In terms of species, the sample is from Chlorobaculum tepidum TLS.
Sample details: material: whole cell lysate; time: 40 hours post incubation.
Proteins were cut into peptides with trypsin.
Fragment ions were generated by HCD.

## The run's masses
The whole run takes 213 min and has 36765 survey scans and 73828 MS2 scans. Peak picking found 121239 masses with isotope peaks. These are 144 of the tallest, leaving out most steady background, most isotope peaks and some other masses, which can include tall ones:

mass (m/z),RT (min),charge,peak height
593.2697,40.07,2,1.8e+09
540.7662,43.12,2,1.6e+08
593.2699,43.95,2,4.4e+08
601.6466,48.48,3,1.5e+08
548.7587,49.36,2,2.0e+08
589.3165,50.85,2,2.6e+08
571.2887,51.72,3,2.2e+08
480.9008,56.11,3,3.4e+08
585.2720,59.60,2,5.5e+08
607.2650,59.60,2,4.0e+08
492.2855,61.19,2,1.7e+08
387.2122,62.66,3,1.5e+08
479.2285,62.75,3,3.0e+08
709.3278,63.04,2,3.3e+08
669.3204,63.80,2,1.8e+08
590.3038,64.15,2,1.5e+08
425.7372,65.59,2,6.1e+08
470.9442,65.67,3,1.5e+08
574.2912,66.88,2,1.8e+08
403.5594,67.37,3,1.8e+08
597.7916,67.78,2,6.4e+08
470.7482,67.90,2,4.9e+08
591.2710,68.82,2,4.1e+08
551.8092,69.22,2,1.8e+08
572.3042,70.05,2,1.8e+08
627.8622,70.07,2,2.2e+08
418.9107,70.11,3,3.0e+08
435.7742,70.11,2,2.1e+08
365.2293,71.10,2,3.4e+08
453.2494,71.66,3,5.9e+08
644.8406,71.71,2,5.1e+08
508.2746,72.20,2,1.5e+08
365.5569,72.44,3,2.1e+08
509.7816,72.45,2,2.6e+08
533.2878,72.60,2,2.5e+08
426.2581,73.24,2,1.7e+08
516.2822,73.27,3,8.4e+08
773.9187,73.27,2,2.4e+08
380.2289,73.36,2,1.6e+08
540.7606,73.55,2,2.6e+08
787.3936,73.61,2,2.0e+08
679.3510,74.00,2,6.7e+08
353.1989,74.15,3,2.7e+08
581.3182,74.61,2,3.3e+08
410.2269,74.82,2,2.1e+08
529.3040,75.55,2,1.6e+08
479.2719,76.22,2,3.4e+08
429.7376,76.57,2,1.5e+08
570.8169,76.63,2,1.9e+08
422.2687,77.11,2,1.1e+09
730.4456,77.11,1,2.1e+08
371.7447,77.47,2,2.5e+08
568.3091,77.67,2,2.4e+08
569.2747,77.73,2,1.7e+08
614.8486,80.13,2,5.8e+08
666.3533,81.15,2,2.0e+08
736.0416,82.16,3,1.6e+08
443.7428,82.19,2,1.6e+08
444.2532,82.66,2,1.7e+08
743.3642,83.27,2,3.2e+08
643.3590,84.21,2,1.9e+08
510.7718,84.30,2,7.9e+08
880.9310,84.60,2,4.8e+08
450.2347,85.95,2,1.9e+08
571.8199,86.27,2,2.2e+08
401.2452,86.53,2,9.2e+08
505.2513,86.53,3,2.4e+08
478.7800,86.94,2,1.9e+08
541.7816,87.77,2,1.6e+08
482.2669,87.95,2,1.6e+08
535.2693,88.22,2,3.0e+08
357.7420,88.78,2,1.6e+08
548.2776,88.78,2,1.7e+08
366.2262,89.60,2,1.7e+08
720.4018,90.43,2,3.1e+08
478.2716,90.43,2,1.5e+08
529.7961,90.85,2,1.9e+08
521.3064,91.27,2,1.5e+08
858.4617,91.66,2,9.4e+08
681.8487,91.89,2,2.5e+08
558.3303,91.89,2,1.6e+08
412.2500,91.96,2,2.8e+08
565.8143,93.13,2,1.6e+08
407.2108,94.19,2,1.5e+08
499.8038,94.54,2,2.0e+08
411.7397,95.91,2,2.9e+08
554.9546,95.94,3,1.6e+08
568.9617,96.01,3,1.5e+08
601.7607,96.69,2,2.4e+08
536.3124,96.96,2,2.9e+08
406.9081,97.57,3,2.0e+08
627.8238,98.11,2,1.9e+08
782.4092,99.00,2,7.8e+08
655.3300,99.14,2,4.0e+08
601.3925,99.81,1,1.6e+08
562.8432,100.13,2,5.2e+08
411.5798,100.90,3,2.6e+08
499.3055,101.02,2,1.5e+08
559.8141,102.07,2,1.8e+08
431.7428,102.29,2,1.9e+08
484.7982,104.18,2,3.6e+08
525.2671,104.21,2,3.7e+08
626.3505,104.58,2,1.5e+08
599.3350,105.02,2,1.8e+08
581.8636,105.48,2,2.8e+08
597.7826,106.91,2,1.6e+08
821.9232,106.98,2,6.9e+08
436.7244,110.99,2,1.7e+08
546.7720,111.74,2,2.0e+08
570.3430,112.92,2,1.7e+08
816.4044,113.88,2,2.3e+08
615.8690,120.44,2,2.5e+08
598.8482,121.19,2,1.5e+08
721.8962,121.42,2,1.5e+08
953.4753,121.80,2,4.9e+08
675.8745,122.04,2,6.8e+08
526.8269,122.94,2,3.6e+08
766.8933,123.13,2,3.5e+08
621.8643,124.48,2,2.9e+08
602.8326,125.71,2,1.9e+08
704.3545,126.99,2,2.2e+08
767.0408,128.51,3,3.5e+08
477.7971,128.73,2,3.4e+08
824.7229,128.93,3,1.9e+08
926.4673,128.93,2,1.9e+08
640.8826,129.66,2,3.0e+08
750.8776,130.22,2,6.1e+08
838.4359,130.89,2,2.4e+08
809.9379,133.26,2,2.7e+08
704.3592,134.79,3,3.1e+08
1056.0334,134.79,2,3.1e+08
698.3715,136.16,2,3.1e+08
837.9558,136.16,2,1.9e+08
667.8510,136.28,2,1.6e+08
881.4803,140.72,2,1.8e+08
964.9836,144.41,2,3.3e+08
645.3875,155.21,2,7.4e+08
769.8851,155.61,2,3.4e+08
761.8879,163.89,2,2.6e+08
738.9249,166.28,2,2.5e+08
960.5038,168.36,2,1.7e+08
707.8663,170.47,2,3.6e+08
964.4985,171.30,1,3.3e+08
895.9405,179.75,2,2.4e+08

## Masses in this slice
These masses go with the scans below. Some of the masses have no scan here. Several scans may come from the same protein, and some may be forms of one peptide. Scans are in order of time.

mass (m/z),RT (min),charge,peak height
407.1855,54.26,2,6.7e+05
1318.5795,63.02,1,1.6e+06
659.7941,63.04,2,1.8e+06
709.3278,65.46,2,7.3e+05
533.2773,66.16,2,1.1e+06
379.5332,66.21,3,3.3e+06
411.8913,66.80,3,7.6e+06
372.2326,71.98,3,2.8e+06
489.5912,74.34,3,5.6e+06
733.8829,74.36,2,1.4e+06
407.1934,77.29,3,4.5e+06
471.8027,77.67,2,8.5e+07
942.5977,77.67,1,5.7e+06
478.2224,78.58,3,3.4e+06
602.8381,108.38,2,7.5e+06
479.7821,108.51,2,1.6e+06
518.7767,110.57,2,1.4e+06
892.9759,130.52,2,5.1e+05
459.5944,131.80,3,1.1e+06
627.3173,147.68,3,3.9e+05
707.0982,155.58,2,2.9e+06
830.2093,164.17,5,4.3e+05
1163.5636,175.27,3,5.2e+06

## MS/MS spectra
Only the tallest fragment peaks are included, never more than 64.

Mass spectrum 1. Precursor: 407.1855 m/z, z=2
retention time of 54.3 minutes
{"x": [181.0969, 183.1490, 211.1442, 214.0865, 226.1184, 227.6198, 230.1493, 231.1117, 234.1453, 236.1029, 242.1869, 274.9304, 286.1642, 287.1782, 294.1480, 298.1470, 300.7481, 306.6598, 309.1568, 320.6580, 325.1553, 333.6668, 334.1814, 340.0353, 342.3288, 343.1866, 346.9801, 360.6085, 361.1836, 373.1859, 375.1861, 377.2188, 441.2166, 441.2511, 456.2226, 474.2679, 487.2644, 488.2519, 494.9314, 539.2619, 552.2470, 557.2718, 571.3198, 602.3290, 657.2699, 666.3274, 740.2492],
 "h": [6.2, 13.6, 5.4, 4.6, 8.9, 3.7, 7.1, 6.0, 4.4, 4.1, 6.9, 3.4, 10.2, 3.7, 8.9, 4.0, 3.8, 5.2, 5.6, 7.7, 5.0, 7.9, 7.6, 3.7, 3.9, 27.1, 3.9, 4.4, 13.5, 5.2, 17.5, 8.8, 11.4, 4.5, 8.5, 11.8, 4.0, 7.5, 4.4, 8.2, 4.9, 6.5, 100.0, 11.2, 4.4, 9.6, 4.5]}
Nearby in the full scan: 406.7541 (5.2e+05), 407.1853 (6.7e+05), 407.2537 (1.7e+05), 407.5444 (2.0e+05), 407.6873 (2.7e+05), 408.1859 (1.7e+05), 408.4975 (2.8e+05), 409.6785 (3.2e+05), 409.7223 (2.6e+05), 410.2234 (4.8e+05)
Peptide call: none found

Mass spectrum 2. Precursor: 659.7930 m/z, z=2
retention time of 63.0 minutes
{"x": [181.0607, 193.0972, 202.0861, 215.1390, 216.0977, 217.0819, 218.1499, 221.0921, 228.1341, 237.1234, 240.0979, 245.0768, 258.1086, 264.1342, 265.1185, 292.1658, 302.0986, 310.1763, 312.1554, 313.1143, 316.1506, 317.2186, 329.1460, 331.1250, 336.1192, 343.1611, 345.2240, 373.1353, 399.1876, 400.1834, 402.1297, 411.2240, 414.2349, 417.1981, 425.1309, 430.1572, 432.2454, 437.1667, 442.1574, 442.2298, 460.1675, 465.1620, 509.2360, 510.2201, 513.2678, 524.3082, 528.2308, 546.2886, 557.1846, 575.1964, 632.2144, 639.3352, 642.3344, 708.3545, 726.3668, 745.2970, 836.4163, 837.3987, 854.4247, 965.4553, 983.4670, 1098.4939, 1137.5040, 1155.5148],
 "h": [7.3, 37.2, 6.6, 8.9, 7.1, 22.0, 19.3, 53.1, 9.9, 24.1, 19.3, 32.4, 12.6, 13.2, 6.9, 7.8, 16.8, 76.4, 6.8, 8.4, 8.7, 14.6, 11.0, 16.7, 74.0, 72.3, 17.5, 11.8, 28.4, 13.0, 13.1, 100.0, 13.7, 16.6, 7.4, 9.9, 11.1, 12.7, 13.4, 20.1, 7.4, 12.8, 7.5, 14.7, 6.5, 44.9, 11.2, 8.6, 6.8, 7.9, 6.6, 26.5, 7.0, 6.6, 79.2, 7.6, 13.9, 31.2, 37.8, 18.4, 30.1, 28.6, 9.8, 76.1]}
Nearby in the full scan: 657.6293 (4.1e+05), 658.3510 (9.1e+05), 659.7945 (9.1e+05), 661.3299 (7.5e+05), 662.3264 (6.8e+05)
Peptide call: YGDEQSDITYK
Match confidence: very strong, 99%
Source protein: Outer membrane protein OmpH (ompH, Q8KFR8)
Matched peaks:
ion	m/z
y3+	411.2240
y6+	726.3668
y2+	310.1763
y10+	1155.5148
b3+	336.1192
b2+	221.0921
y4+	524.3082
y7+	854.4247
a2+	193.0972
int. DE	245.0768
y7-NH3+	837.3987
y8+	983.4670
y9+	1098.4939
y5+	639.3352
int. TY-CO	237.1234
int. DE-CO	217.0819
int. EQ-H2O	240.0979
y8-H2O+	965.4553
int. GDE	302.0986
int. QSD	331.1250
int. SDIT	417.1981
y7-H2O+	836.4163
b4+	465.1620
a4+	437.1667
int. EQ	258.1086
int. DEQ	373.1353
int. GDEQ	430.1572
y10-H2O+	1137.5040
int. IT	215.1390
int. SDI	316.1506
int. QSD-H2O	313.1143
y2-H2O+	292.1658
int. DEQS	460.1675
int. QS	216.0977
int. TY	265.1185
y6-H2O+	708.3545

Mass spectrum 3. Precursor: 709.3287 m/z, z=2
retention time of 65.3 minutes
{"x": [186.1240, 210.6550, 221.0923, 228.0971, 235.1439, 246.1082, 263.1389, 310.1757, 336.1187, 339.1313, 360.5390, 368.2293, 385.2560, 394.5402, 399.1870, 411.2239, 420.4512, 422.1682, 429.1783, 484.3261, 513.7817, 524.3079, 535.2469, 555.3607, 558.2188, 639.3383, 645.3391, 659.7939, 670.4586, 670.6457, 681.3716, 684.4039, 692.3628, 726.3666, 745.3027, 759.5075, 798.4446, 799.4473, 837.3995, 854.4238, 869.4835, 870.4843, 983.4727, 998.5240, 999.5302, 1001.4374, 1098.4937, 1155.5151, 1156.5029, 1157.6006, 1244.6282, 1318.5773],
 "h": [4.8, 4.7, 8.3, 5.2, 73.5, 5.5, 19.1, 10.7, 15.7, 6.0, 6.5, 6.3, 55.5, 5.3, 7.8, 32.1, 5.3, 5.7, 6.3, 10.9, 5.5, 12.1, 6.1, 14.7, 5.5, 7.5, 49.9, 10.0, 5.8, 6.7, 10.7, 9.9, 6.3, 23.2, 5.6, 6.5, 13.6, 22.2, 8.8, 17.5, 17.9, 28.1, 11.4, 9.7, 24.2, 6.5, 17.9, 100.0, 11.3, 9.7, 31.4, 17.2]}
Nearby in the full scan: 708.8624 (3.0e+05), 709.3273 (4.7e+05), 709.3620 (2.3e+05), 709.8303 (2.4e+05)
Against scan 2, this peptide measures about 99.07 Da heavier. Recurring here: scan 2's y3+, y4+, y5+, y6+, y7+, y8+, y9+ and y10+.
Peptide call: VYGDEQSDITYK
Match confidence: very strong, 99%
Source protein: Outer membrane protein OmpH (ompH, Q8KFR8)
Matched peaks:
ion	m/z
y10+	1155.5151
a2+	235.1439
y3+	411.2239
y6+	726.3666
b2+	263.1389
y9+	1098.4937
y7+	854.4238
y11+	1318.5773
int. YGD	336.1187
y4+	524.3079
y8+	983.4727
y2+	310.1757
y11++	659.7939
y7-NH3+	837.3995
int. YG	221.0923
y5+	639.3383
Probably mixed in: TASGTEANEAVPLR/2 at m/z 708.36, with y3+ 385.2560, y4+ 484.3261, y5+ 555.3607, y6+ 684.4039, y7+ 798.4446, y8+ 869.4835, y9+ 998.5240

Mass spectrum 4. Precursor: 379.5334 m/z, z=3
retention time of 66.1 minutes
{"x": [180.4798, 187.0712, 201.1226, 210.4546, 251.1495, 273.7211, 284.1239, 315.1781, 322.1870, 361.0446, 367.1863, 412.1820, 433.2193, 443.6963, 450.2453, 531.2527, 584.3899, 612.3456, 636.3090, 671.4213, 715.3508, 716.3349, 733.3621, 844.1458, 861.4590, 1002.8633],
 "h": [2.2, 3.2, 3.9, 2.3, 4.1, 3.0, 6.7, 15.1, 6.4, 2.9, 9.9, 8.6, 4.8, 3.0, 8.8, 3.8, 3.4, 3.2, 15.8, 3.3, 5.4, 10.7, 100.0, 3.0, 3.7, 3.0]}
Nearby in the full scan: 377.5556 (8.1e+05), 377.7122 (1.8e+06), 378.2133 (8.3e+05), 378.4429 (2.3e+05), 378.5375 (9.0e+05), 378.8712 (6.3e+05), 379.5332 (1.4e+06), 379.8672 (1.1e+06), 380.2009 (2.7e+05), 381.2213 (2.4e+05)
Peptide call: AGFKPGEQFR
Match confidence: very strong, 99%
Source protein: D-alanyl-D-alanine carboxypeptidase (dacA, Q8KCZ2)
Matched peaks:
ion	m/z
y6+	733.3621
y5+	636.3090
y6-NH3+	716.3349
y6++	367.1863
y3+	450.2453
int. PGEQ	412.1820
int. PGE	284.1239
y2+	322.1870
y6-H2O+	715.3508
y3-NH3+	433.2193
y7+	861.4590
int. GE	187.0712

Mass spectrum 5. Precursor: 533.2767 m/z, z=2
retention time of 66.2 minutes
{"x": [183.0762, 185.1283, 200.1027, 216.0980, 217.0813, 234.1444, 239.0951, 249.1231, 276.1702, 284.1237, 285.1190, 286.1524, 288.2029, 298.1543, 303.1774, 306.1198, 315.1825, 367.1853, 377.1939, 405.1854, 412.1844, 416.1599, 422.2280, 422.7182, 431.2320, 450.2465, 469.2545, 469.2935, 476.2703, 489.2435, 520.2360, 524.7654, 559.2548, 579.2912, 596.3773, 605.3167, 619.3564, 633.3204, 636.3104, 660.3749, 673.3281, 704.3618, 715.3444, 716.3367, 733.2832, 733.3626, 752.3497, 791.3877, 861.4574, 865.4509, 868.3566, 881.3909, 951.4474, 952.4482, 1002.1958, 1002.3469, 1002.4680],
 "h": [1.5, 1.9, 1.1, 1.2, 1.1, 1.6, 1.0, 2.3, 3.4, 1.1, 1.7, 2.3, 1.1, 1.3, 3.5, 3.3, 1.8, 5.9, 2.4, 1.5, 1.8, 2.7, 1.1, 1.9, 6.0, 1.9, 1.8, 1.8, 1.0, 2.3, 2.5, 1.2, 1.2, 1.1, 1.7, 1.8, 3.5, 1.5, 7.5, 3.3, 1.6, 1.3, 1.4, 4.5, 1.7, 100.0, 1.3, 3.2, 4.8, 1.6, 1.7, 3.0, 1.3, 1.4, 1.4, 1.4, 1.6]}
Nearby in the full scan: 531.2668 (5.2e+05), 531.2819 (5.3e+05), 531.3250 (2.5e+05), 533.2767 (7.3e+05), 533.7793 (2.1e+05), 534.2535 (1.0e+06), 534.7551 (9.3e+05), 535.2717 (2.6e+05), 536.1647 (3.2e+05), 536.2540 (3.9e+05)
Relative to scan 4, this peptide measures about 71.04 Da lighter. Shared peaks include scan 4's y3+, y5+, y6+, y6++ and y7+.
Peptide call: GFKPGEQFR
Match confidence: strong, 95%
Source protein: D-alanyl-D-alanine carboxypeptidase (dacA, Q8KCZ2)
Matched peaks:
ion	m/z
y6+	733.3626
y5+	636.3104
y7++	431.2320
y6++	367.1853
y7+	861.4574
y6-NH3+	716.3367
int. FK	276.1702
y3+	450.2465
y7-NH3++	422.7182
b3-H2O+	315.1825
b5-H2O+	469.2545
int. PGEQ	412.1844
precursor-NH3++	524.7654
int. PGEQF	559.2548
int. PGE	284.1237
y7-H2O++	422.2280
y4+	579.2912

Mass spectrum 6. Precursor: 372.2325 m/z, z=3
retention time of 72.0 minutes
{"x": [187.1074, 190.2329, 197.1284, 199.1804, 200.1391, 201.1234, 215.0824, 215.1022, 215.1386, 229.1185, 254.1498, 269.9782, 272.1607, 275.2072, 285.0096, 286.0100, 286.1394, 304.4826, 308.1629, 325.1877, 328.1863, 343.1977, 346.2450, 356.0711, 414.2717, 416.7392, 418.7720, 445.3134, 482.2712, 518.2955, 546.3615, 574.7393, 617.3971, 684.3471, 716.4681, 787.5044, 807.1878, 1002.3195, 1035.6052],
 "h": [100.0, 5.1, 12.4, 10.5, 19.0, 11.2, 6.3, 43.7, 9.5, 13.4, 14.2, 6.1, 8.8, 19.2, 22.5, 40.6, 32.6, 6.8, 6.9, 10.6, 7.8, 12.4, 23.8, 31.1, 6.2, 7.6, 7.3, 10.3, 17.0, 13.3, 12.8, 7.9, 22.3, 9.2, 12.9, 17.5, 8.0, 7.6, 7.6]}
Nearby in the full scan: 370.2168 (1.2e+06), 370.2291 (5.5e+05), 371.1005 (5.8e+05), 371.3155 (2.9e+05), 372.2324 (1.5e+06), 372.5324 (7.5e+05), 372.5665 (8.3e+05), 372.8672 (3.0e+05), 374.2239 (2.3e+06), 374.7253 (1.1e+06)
Peptide call: IDVAVATVAKK
Match confidence: very strong, 99%
Source protein: Outer membrane protein OmpH (ompH, Q8KFR8)
Matched peaks:
ion	m/z
int. DVA	286.1394
y3+	346.2450
y6+	617.3971
y2+	275.2072
y8+	787.5044
int. VAT-H2O	254.1498
b2+	229.1185
y7+	716.4681
y5+	546.3615
int. AVAT	343.1977
a2+	201.1234
y4+	445.3134
int. VAT	272.1607
b3+	328.1863

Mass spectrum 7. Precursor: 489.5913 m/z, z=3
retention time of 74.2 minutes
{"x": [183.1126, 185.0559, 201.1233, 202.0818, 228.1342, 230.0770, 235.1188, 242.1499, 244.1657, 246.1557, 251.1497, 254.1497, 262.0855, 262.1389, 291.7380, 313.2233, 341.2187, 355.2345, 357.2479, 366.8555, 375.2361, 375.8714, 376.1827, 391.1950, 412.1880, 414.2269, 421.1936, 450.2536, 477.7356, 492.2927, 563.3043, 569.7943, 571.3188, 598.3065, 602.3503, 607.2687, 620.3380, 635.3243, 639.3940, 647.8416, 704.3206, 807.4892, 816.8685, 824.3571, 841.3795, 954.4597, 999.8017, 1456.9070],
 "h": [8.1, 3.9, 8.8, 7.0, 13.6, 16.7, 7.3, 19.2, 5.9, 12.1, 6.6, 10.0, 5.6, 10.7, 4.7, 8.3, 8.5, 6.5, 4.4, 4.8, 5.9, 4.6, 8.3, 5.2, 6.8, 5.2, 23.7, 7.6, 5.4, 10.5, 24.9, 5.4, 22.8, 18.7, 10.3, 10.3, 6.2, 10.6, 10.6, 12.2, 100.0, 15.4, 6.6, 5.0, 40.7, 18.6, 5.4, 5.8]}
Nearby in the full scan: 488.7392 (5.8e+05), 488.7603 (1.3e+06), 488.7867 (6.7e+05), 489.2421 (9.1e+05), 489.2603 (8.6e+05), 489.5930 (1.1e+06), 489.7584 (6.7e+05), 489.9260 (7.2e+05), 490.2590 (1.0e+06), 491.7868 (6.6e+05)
Peptide call: ATVGAIIHPSESER
Match confidence: very strong, 99%
Source protein: Nudix/MutT family protein (CT0931, Q8KDW3)
Matched peaks:
ion	m/z
y6+	704.3206
y7+	841.3795
y7++	421.1936
int. GAI	242.1499
y11++	598.3065
y8+	954.4597
int. VGA	228.1342
y12++	647.8416
y5+	607.2687
b3-H2O+	254.1497
int. TV	201.1233
int. VGAI	341.2187
int. TV-H2O	183.1126
int. HP	235.1188
y7-H2O++	412.1880
int. IH	251.1497
int. GAII	355.2345
a3+	244.1657
y8++	477.7356
y10++	569.7943
y3+	391.1950
y7-NH3+	824.3571

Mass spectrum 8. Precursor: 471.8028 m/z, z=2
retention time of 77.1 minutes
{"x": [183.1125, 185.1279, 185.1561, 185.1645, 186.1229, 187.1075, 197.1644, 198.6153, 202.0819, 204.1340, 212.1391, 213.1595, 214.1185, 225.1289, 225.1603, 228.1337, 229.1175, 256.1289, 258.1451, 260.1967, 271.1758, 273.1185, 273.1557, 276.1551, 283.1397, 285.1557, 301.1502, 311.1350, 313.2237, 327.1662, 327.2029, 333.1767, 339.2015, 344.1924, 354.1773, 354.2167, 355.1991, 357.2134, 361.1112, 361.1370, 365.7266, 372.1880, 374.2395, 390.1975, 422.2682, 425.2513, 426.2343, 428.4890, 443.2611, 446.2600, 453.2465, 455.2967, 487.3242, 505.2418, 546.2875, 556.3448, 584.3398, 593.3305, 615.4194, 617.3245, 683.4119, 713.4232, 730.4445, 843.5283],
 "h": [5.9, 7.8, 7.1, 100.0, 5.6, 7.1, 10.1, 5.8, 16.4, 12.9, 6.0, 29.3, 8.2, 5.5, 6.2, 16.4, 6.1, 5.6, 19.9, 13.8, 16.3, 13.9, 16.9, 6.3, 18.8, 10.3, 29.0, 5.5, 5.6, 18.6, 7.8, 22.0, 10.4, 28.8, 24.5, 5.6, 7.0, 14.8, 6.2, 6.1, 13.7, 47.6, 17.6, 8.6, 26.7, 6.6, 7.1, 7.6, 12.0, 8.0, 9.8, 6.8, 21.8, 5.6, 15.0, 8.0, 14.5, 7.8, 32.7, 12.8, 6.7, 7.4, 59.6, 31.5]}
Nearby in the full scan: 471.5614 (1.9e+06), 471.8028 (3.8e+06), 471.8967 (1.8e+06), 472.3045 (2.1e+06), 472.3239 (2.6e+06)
Peptide call: VLDKLNIK
Match confidence: very strong, 99%
Source protein: Outer membrane protein OmpH (ompH, Q8KFR8)
Matched peaks:
ion	m/z
a2+	185.1645
y6+	730.4445
y5+	615.4194
y7+	843.5283
b2+	213.1595
y7++	422.2682
y4+	487.3242
y3+	374.2395
y3-NH3+	357.2134
y2+	260.1967
y6++	365.7266
y6-NH3+	713.4232
b6+	683.4119
Probably mixed in: VILAGVGEGK/2 at m/z 471.78, with y2+ 204.1340, y3+ 333.1767, y4+ 390.1975, y6+ 546.2875, y7+ 617.3245

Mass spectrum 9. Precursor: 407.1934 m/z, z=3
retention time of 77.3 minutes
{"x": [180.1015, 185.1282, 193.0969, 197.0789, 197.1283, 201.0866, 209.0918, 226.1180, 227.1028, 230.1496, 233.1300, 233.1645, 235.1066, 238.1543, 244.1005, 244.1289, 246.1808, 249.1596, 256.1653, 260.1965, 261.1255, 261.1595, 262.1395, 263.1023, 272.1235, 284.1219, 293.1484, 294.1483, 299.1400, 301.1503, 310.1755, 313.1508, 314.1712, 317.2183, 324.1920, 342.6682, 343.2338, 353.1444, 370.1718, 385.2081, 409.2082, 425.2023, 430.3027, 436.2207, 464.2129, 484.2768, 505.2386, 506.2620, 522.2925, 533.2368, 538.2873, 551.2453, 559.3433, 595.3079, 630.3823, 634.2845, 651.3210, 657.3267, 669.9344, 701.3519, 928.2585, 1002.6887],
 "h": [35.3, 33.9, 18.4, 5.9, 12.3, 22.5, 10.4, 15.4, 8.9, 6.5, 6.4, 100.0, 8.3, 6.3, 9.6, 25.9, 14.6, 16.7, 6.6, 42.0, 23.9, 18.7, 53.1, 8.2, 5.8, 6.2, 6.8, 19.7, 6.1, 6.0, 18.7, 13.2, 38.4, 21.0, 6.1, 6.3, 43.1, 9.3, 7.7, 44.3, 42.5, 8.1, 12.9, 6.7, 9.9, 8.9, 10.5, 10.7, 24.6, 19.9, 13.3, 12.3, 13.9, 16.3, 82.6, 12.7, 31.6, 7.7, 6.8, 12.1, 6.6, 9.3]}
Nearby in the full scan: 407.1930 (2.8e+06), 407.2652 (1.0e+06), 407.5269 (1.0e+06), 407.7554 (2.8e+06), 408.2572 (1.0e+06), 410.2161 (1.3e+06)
Peptide call: KDGYSM[Oxidation]IFDK
Match confidence: very strong, 99%
Source protein: Outer membrane protein OmpH (ompH, Q8KFR8)
Matched peaks:
ion	m/z
y2+	262.1395
y3+	409.2082
y5-H2O+	651.3210
b2+	244.1289
y4+	522.2925
b5-H2O+	533.2368
b2-H2O+	226.1180
b6-CH4SO+	634.2845
b5+	551.2453
b4+	464.2129
b2-NH3+	227.1028
y6-NH3++	370.1718
a4+	436.2207
b3-NH3+	284.1219
b3+	301.1503
Probably mixed in: ALAEIAVK/2 at m/z 407.76, with b2+ 185.1282, y2+ 246.1808, b3+ 256.1653, y3+ 317.2183, b4+ 385.2081, y4+ 430.3027, y5+ 559.3433, y6+ 630.3823

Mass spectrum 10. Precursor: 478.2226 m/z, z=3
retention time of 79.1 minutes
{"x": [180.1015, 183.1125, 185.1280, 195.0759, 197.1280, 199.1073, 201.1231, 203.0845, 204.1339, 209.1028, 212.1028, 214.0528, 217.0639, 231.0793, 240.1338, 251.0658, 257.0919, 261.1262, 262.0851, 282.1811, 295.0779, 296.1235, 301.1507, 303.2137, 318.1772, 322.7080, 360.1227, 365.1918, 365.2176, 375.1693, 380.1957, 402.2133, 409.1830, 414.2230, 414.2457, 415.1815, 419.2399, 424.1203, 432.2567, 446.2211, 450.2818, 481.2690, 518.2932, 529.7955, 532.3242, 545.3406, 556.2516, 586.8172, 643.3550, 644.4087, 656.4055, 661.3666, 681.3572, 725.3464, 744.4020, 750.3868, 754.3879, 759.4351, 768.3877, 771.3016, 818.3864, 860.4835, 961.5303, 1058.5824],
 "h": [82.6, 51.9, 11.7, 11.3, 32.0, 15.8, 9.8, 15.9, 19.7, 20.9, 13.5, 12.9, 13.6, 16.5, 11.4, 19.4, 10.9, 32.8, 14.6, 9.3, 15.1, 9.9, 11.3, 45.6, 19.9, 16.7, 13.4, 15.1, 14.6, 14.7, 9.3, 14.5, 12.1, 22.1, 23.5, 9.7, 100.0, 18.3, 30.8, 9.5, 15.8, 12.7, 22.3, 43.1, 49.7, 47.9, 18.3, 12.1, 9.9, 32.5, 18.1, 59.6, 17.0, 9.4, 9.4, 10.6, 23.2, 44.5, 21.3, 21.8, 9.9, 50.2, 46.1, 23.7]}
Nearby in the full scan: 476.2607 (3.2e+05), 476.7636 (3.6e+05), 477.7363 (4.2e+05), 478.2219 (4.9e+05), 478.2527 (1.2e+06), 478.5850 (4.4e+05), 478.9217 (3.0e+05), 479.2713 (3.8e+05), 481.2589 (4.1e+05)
Peptide call: DGYSM[Oxidation]IFDKNAR
Match confidence: weak, 60%
Could also be: something unlisted (weak, 40%)
Source protein: Outer membrane protein OmpH (ompH, Q8KFR8), if the peptide is right
Matched peaks:
ion	m/z
y6+	750.3868
Probably mixed in: LM[Oxidation]NPTTDVLEKR/3 at m/z 478.25, with b2+ 261.1262, y2+ 303.2137, b3+ 375.1693, y3+ 432.2567, y4+ 545.3406, y5+ 644.4087, y6+ 759.4351, y7+ 860.4835, y8+ 961.5303, y9+ 1058.5824

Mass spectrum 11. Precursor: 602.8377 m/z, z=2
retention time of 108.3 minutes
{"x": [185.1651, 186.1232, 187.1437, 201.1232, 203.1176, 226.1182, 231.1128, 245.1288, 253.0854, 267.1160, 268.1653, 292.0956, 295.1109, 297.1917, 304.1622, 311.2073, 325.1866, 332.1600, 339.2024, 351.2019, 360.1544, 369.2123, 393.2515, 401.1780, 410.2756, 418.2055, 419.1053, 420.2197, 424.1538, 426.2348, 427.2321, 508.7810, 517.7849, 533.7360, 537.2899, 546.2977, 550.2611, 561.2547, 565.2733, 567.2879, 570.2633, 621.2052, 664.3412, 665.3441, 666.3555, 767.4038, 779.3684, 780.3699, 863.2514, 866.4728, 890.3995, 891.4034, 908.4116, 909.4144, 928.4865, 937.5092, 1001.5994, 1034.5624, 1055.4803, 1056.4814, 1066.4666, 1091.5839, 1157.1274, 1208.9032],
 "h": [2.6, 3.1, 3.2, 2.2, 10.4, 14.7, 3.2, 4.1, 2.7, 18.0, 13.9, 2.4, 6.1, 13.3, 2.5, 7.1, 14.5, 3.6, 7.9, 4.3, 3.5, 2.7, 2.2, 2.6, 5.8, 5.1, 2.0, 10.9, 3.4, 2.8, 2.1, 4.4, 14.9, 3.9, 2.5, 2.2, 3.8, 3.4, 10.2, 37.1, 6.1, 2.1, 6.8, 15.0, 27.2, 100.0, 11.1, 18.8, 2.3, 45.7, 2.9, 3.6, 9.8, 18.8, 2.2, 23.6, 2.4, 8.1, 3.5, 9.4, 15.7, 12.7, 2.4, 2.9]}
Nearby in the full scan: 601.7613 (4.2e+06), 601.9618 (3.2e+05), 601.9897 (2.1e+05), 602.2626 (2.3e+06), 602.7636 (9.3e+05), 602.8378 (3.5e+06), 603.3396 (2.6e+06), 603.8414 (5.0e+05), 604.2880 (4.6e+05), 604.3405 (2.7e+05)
Peptide call: IGPAVTVFGSTR
Match confidence: very strong, 99%
Source protein: Cytokinin riboside 5'-monophosphate phosphoribohydrolase (CT1564, Q8KC62)
Matched peaks:
ion	m/z
y7+	767.4038
y8+	866.4728
y5+	567.2879
y6+	666.3555
y9+	937.5092
y10++	517.7849
int. GPA	226.1182
int. GPAV	325.1866
b3+	268.1653
y11+	1091.5839
y4+	420.2197
y10+	1034.5624
b4+	339.2024
a4+	311.2073
y10-H2O++	508.7810
y5-NH3+	550.2611
int. PAVT	369.2123
y11-H2O++	537.2899
int. VT	201.1232
y11++	546.2977
Probably mixed in: M[Oxidation]FEDVFNER/2 at m/z 601.76, with b2+ 295.1109, y2+ 304.1622, y3+ 418.2055, b3+ 424.1538, y4+ 565.2733, y5+ 664.3412, y6+ 779.3684, y7+ 908.4116, y8+ 1055.4803

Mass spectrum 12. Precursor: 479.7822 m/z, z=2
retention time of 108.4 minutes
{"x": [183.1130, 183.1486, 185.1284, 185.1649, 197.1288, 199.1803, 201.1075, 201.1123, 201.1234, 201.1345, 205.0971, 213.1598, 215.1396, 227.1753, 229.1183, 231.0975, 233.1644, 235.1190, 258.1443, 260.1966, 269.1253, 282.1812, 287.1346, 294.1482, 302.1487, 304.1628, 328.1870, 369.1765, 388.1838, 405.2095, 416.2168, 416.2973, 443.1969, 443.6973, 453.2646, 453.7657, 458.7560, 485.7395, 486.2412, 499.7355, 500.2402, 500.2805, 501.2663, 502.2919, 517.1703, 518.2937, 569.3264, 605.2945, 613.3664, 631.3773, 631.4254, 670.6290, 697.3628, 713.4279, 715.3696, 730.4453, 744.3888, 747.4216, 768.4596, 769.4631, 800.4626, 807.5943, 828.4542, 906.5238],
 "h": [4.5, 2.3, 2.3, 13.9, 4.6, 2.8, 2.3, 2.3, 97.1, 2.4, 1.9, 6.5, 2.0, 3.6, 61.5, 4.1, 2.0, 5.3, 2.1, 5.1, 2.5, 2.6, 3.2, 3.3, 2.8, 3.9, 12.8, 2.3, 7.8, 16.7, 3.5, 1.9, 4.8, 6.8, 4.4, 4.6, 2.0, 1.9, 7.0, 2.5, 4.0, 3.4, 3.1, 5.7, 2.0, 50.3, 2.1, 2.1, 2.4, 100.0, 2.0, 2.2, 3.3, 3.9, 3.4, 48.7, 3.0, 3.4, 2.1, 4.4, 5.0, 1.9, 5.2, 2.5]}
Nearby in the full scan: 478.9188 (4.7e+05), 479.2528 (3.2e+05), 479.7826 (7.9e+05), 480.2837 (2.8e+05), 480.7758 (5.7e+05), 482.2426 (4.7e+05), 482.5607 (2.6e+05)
Peptide call: DLVILTER
Match confidence: very strong, 99%
Source protein: D-alanyl-D-alanine carboxypeptidase (dacA, Q8KCZ2)
Matched peaks:
ion	m/z
y5+	631.3773
a2+	201.1234
b2+	229.1183
y4+	518.2937
y6+	730.4453
y3+	405.2095
int. LV-CO	185.1649
b3+	328.1870
y3-NH3+	388.1838
int. LV	213.1598
int. LT-H2O	197.1288
int. TE	231.0975
y2+	304.1628
int. IL	227.1753
y4-H2O+	500.2805
y2-NH3+	287.1346
y4-NH3+	501.2663
int. IL-CO	199.1803
y5-H2O+	613.3664
int. LT	215.1396

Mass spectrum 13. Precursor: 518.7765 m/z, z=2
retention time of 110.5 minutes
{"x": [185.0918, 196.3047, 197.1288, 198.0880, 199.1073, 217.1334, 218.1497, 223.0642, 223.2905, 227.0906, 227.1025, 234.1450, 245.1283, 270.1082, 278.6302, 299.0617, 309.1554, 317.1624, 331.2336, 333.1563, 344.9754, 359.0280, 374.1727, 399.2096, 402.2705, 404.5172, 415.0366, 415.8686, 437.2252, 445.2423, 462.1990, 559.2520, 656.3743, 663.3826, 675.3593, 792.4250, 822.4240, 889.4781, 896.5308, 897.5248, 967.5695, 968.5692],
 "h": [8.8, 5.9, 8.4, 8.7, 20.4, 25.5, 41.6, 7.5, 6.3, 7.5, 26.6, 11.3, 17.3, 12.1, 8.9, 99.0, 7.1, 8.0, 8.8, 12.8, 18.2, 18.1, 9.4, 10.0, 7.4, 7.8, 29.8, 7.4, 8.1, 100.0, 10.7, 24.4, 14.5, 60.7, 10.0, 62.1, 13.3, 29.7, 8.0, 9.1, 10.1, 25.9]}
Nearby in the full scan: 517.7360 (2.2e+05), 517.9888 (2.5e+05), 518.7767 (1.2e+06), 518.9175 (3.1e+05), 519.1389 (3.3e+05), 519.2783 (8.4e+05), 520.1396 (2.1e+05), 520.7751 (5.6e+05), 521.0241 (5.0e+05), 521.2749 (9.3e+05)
Peptide call: FPEFNAIAK
Match confidence: very strong, 99%
Source protein: D-alanyl-D-alanine carboxypeptidase (dacA, Q8KCZ2)
Matched peaks:
ion	m/z
y8++	445.2423
y7+	792.4250
y6+	663.3826
y2+	218.1497
y8+	889.4781
int. PE	227.1025
a2+	217.1334
int. PEFNA	559.2520
int. PE-CO	199.1073
b2+	245.1283
int. FNA	333.1563
int. EFNA	462.1990
b3+	374.1727
y3+	331.2336
y4+	402.2705

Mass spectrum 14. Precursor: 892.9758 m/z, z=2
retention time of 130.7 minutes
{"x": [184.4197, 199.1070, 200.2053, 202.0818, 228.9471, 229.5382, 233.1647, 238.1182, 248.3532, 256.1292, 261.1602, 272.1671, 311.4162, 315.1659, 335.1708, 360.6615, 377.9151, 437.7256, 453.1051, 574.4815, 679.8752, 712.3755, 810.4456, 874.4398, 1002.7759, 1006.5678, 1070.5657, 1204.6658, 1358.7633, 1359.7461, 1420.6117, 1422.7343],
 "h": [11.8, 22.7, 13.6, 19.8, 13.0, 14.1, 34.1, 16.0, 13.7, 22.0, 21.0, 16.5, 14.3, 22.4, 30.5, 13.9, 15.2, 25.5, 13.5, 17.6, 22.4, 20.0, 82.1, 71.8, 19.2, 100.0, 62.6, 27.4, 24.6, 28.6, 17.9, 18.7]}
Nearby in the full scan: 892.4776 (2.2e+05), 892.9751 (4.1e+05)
Peptide call: unassigned

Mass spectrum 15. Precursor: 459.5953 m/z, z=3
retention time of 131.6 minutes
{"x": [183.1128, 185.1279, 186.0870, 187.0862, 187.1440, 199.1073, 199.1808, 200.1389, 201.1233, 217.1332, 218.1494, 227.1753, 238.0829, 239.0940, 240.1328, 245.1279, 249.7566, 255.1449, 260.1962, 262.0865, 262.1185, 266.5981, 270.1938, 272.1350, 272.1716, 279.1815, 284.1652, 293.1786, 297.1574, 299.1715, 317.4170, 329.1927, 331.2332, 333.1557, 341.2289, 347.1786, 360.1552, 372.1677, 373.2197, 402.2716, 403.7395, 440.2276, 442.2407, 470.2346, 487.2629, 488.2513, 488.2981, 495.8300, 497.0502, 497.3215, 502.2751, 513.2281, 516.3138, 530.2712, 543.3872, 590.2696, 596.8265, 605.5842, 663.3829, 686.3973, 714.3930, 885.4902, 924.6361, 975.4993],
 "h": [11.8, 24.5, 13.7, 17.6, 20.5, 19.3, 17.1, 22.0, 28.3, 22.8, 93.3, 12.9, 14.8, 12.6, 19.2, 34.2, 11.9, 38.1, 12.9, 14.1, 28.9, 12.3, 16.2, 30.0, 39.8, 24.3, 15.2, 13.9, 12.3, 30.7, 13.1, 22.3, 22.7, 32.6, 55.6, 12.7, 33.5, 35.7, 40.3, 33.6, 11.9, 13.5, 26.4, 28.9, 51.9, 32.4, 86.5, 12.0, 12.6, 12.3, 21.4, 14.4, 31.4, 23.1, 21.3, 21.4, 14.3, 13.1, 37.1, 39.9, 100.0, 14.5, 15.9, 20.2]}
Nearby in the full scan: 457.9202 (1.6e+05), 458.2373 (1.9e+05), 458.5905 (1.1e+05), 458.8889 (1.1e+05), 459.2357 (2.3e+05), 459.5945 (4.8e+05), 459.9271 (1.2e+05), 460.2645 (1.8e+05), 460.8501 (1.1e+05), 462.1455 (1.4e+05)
Compared with scan 13, the neutral mass is about 340.23 Da heavier. Recurring here: that scan's y2+, y3+, y4+ and y6+. Shifted by that mass: scan 13's b3+ to 714.3930 (b6+ here).
Peptide call: AIRFPEFNAIAK
Match confidence: very strong, 99%
Source protein: D-alanyl-D-alanine carboxypeptidase (dacA, Q8KCZ2)
Matched peaks:
ion	m/z
b6+	714.3930
y2+	218.1494
b4+	488.2981
b3+	341.2289
a6+	686.3973
y6+	663.3829
y4+	402.2716
int. FNA	333.1557
b8++	488.2513
y5+	516.3138
int. NAI	299.1715
y2-NH3+	201.1233
b2+	185.1279
int. RFPE	530.2712
y3+	331.2332
y2-H2O+	200.1389
b8+	975.4993
y10++	596.8265
b5++	293.1786
Probably mixed in: FSHFAWLNTPR/3 at m/z 459.23, with y2+ 272.1716, b3+ 372.1677, y3+ 373.2197, y4+ 487.2629, b5+ 590.2696

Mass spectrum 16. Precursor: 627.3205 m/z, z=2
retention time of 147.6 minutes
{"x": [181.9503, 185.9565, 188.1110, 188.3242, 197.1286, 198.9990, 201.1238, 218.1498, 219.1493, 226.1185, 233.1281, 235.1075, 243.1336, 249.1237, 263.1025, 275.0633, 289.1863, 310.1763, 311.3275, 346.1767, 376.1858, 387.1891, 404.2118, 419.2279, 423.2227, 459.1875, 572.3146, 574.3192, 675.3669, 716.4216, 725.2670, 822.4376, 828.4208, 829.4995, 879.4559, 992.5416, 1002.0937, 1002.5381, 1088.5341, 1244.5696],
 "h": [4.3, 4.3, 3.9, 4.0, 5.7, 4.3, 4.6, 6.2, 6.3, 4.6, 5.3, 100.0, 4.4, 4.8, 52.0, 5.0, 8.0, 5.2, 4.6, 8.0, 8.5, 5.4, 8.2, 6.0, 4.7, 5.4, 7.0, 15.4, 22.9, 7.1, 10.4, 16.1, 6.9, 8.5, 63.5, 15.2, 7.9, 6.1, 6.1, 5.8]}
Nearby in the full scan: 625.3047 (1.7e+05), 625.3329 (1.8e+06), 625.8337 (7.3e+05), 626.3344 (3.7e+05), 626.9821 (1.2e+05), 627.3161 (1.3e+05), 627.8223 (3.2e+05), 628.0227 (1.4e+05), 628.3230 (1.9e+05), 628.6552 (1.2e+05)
Peptide call: no reliable match
A peptide near this m/z would explain some peaks: DFLGFTGLDAAK/2 at m/z 627.82, with y2+ 218.1498, b2+ 263.1025, y3+ 289.1863, b3+ 376.1858, y4+ 404.2118, y6+ 574.3192, y7+ 675.3669, y8+ 822.4376, y9+ 879.4559, y10+ 992.5416

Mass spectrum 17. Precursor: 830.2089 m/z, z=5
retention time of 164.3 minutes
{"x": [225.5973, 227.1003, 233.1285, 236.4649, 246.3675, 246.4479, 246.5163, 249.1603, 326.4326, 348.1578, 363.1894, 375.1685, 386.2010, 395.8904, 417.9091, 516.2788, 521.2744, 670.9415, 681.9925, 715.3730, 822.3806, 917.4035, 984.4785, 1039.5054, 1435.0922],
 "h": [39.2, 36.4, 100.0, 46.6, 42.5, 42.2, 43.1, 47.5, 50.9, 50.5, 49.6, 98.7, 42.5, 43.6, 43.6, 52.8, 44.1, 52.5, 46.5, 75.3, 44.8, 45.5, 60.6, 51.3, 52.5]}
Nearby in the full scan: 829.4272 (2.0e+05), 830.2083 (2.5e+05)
Peptide call: unassigned

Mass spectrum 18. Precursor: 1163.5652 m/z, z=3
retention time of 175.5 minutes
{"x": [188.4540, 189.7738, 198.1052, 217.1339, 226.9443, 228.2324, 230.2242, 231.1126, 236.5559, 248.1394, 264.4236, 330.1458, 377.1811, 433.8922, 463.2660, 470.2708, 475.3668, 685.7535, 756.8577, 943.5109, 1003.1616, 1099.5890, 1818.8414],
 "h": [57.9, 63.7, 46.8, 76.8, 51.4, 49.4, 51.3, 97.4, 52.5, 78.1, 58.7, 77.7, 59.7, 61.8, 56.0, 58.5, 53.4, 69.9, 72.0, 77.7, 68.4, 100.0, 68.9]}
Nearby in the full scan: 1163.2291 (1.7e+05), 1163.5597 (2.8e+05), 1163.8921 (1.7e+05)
Peptide call: none found

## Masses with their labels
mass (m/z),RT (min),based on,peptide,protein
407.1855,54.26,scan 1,unlabelled,-
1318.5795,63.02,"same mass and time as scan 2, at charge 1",YGDEQSDITYK,ompH
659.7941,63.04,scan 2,YGDEQSDITYK,ompH
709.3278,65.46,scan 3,VYGDEQSDITYK,ompH
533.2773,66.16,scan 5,GFKPGEQFR,dacA
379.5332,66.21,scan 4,AGFKPGEQFR,dacA
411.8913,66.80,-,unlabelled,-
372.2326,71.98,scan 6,IDVAVATVAKK,ompH
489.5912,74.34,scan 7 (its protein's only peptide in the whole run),ATVGAIIHPSESER,Nudix/MutT family protein (Q8KDW3) (rests on one peptide)
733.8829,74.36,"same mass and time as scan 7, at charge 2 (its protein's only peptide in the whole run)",ATVGAIIHPSESER,Nudix/MutT family protein (Q8KDW3) (rests on one peptide)
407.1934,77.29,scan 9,KDGYSM[Oxidation]IFDK,ompH
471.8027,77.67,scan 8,VLDKLNIK,ompH
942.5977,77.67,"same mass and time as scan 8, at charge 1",VLDKLNIK,ompH
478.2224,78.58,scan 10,DGYSM[Oxidation]IFDKNAR (uncertain),"ompH, if the peptide is right"
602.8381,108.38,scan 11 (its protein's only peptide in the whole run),IGPAVTVFGSTR,Cytokinin riboside 5'-monophosphate phosphoribohydrolase (Q8KC62) (rests on one peptide)
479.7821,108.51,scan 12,DLVILTER,dacA
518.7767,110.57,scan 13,FPEFNAIAK,dacA
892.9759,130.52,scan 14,unlabelled,-
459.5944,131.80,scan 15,AIRFPEFNAIAK,dacA
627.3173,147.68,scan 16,unlabelled,-
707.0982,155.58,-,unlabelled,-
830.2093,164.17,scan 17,unlabelled,-
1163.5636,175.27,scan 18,unlabelled,-

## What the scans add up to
- Scans 2, 3, 6, 8 and 9: 5 peptides of Outer membrane protein OmpH (ompH, Q8KFR8). These scans cover residues 141-160 and 164-183 of its 183 residues. Scan 10 may belong here too.
- Scans 4, 5, 12, 13 and 15: 5 peptides of D-alanyl-D-alanine carboxypeptidase (dacA, Q8KCZ2). These scans cover residues 106-115 and 184-203 of its 474 residues.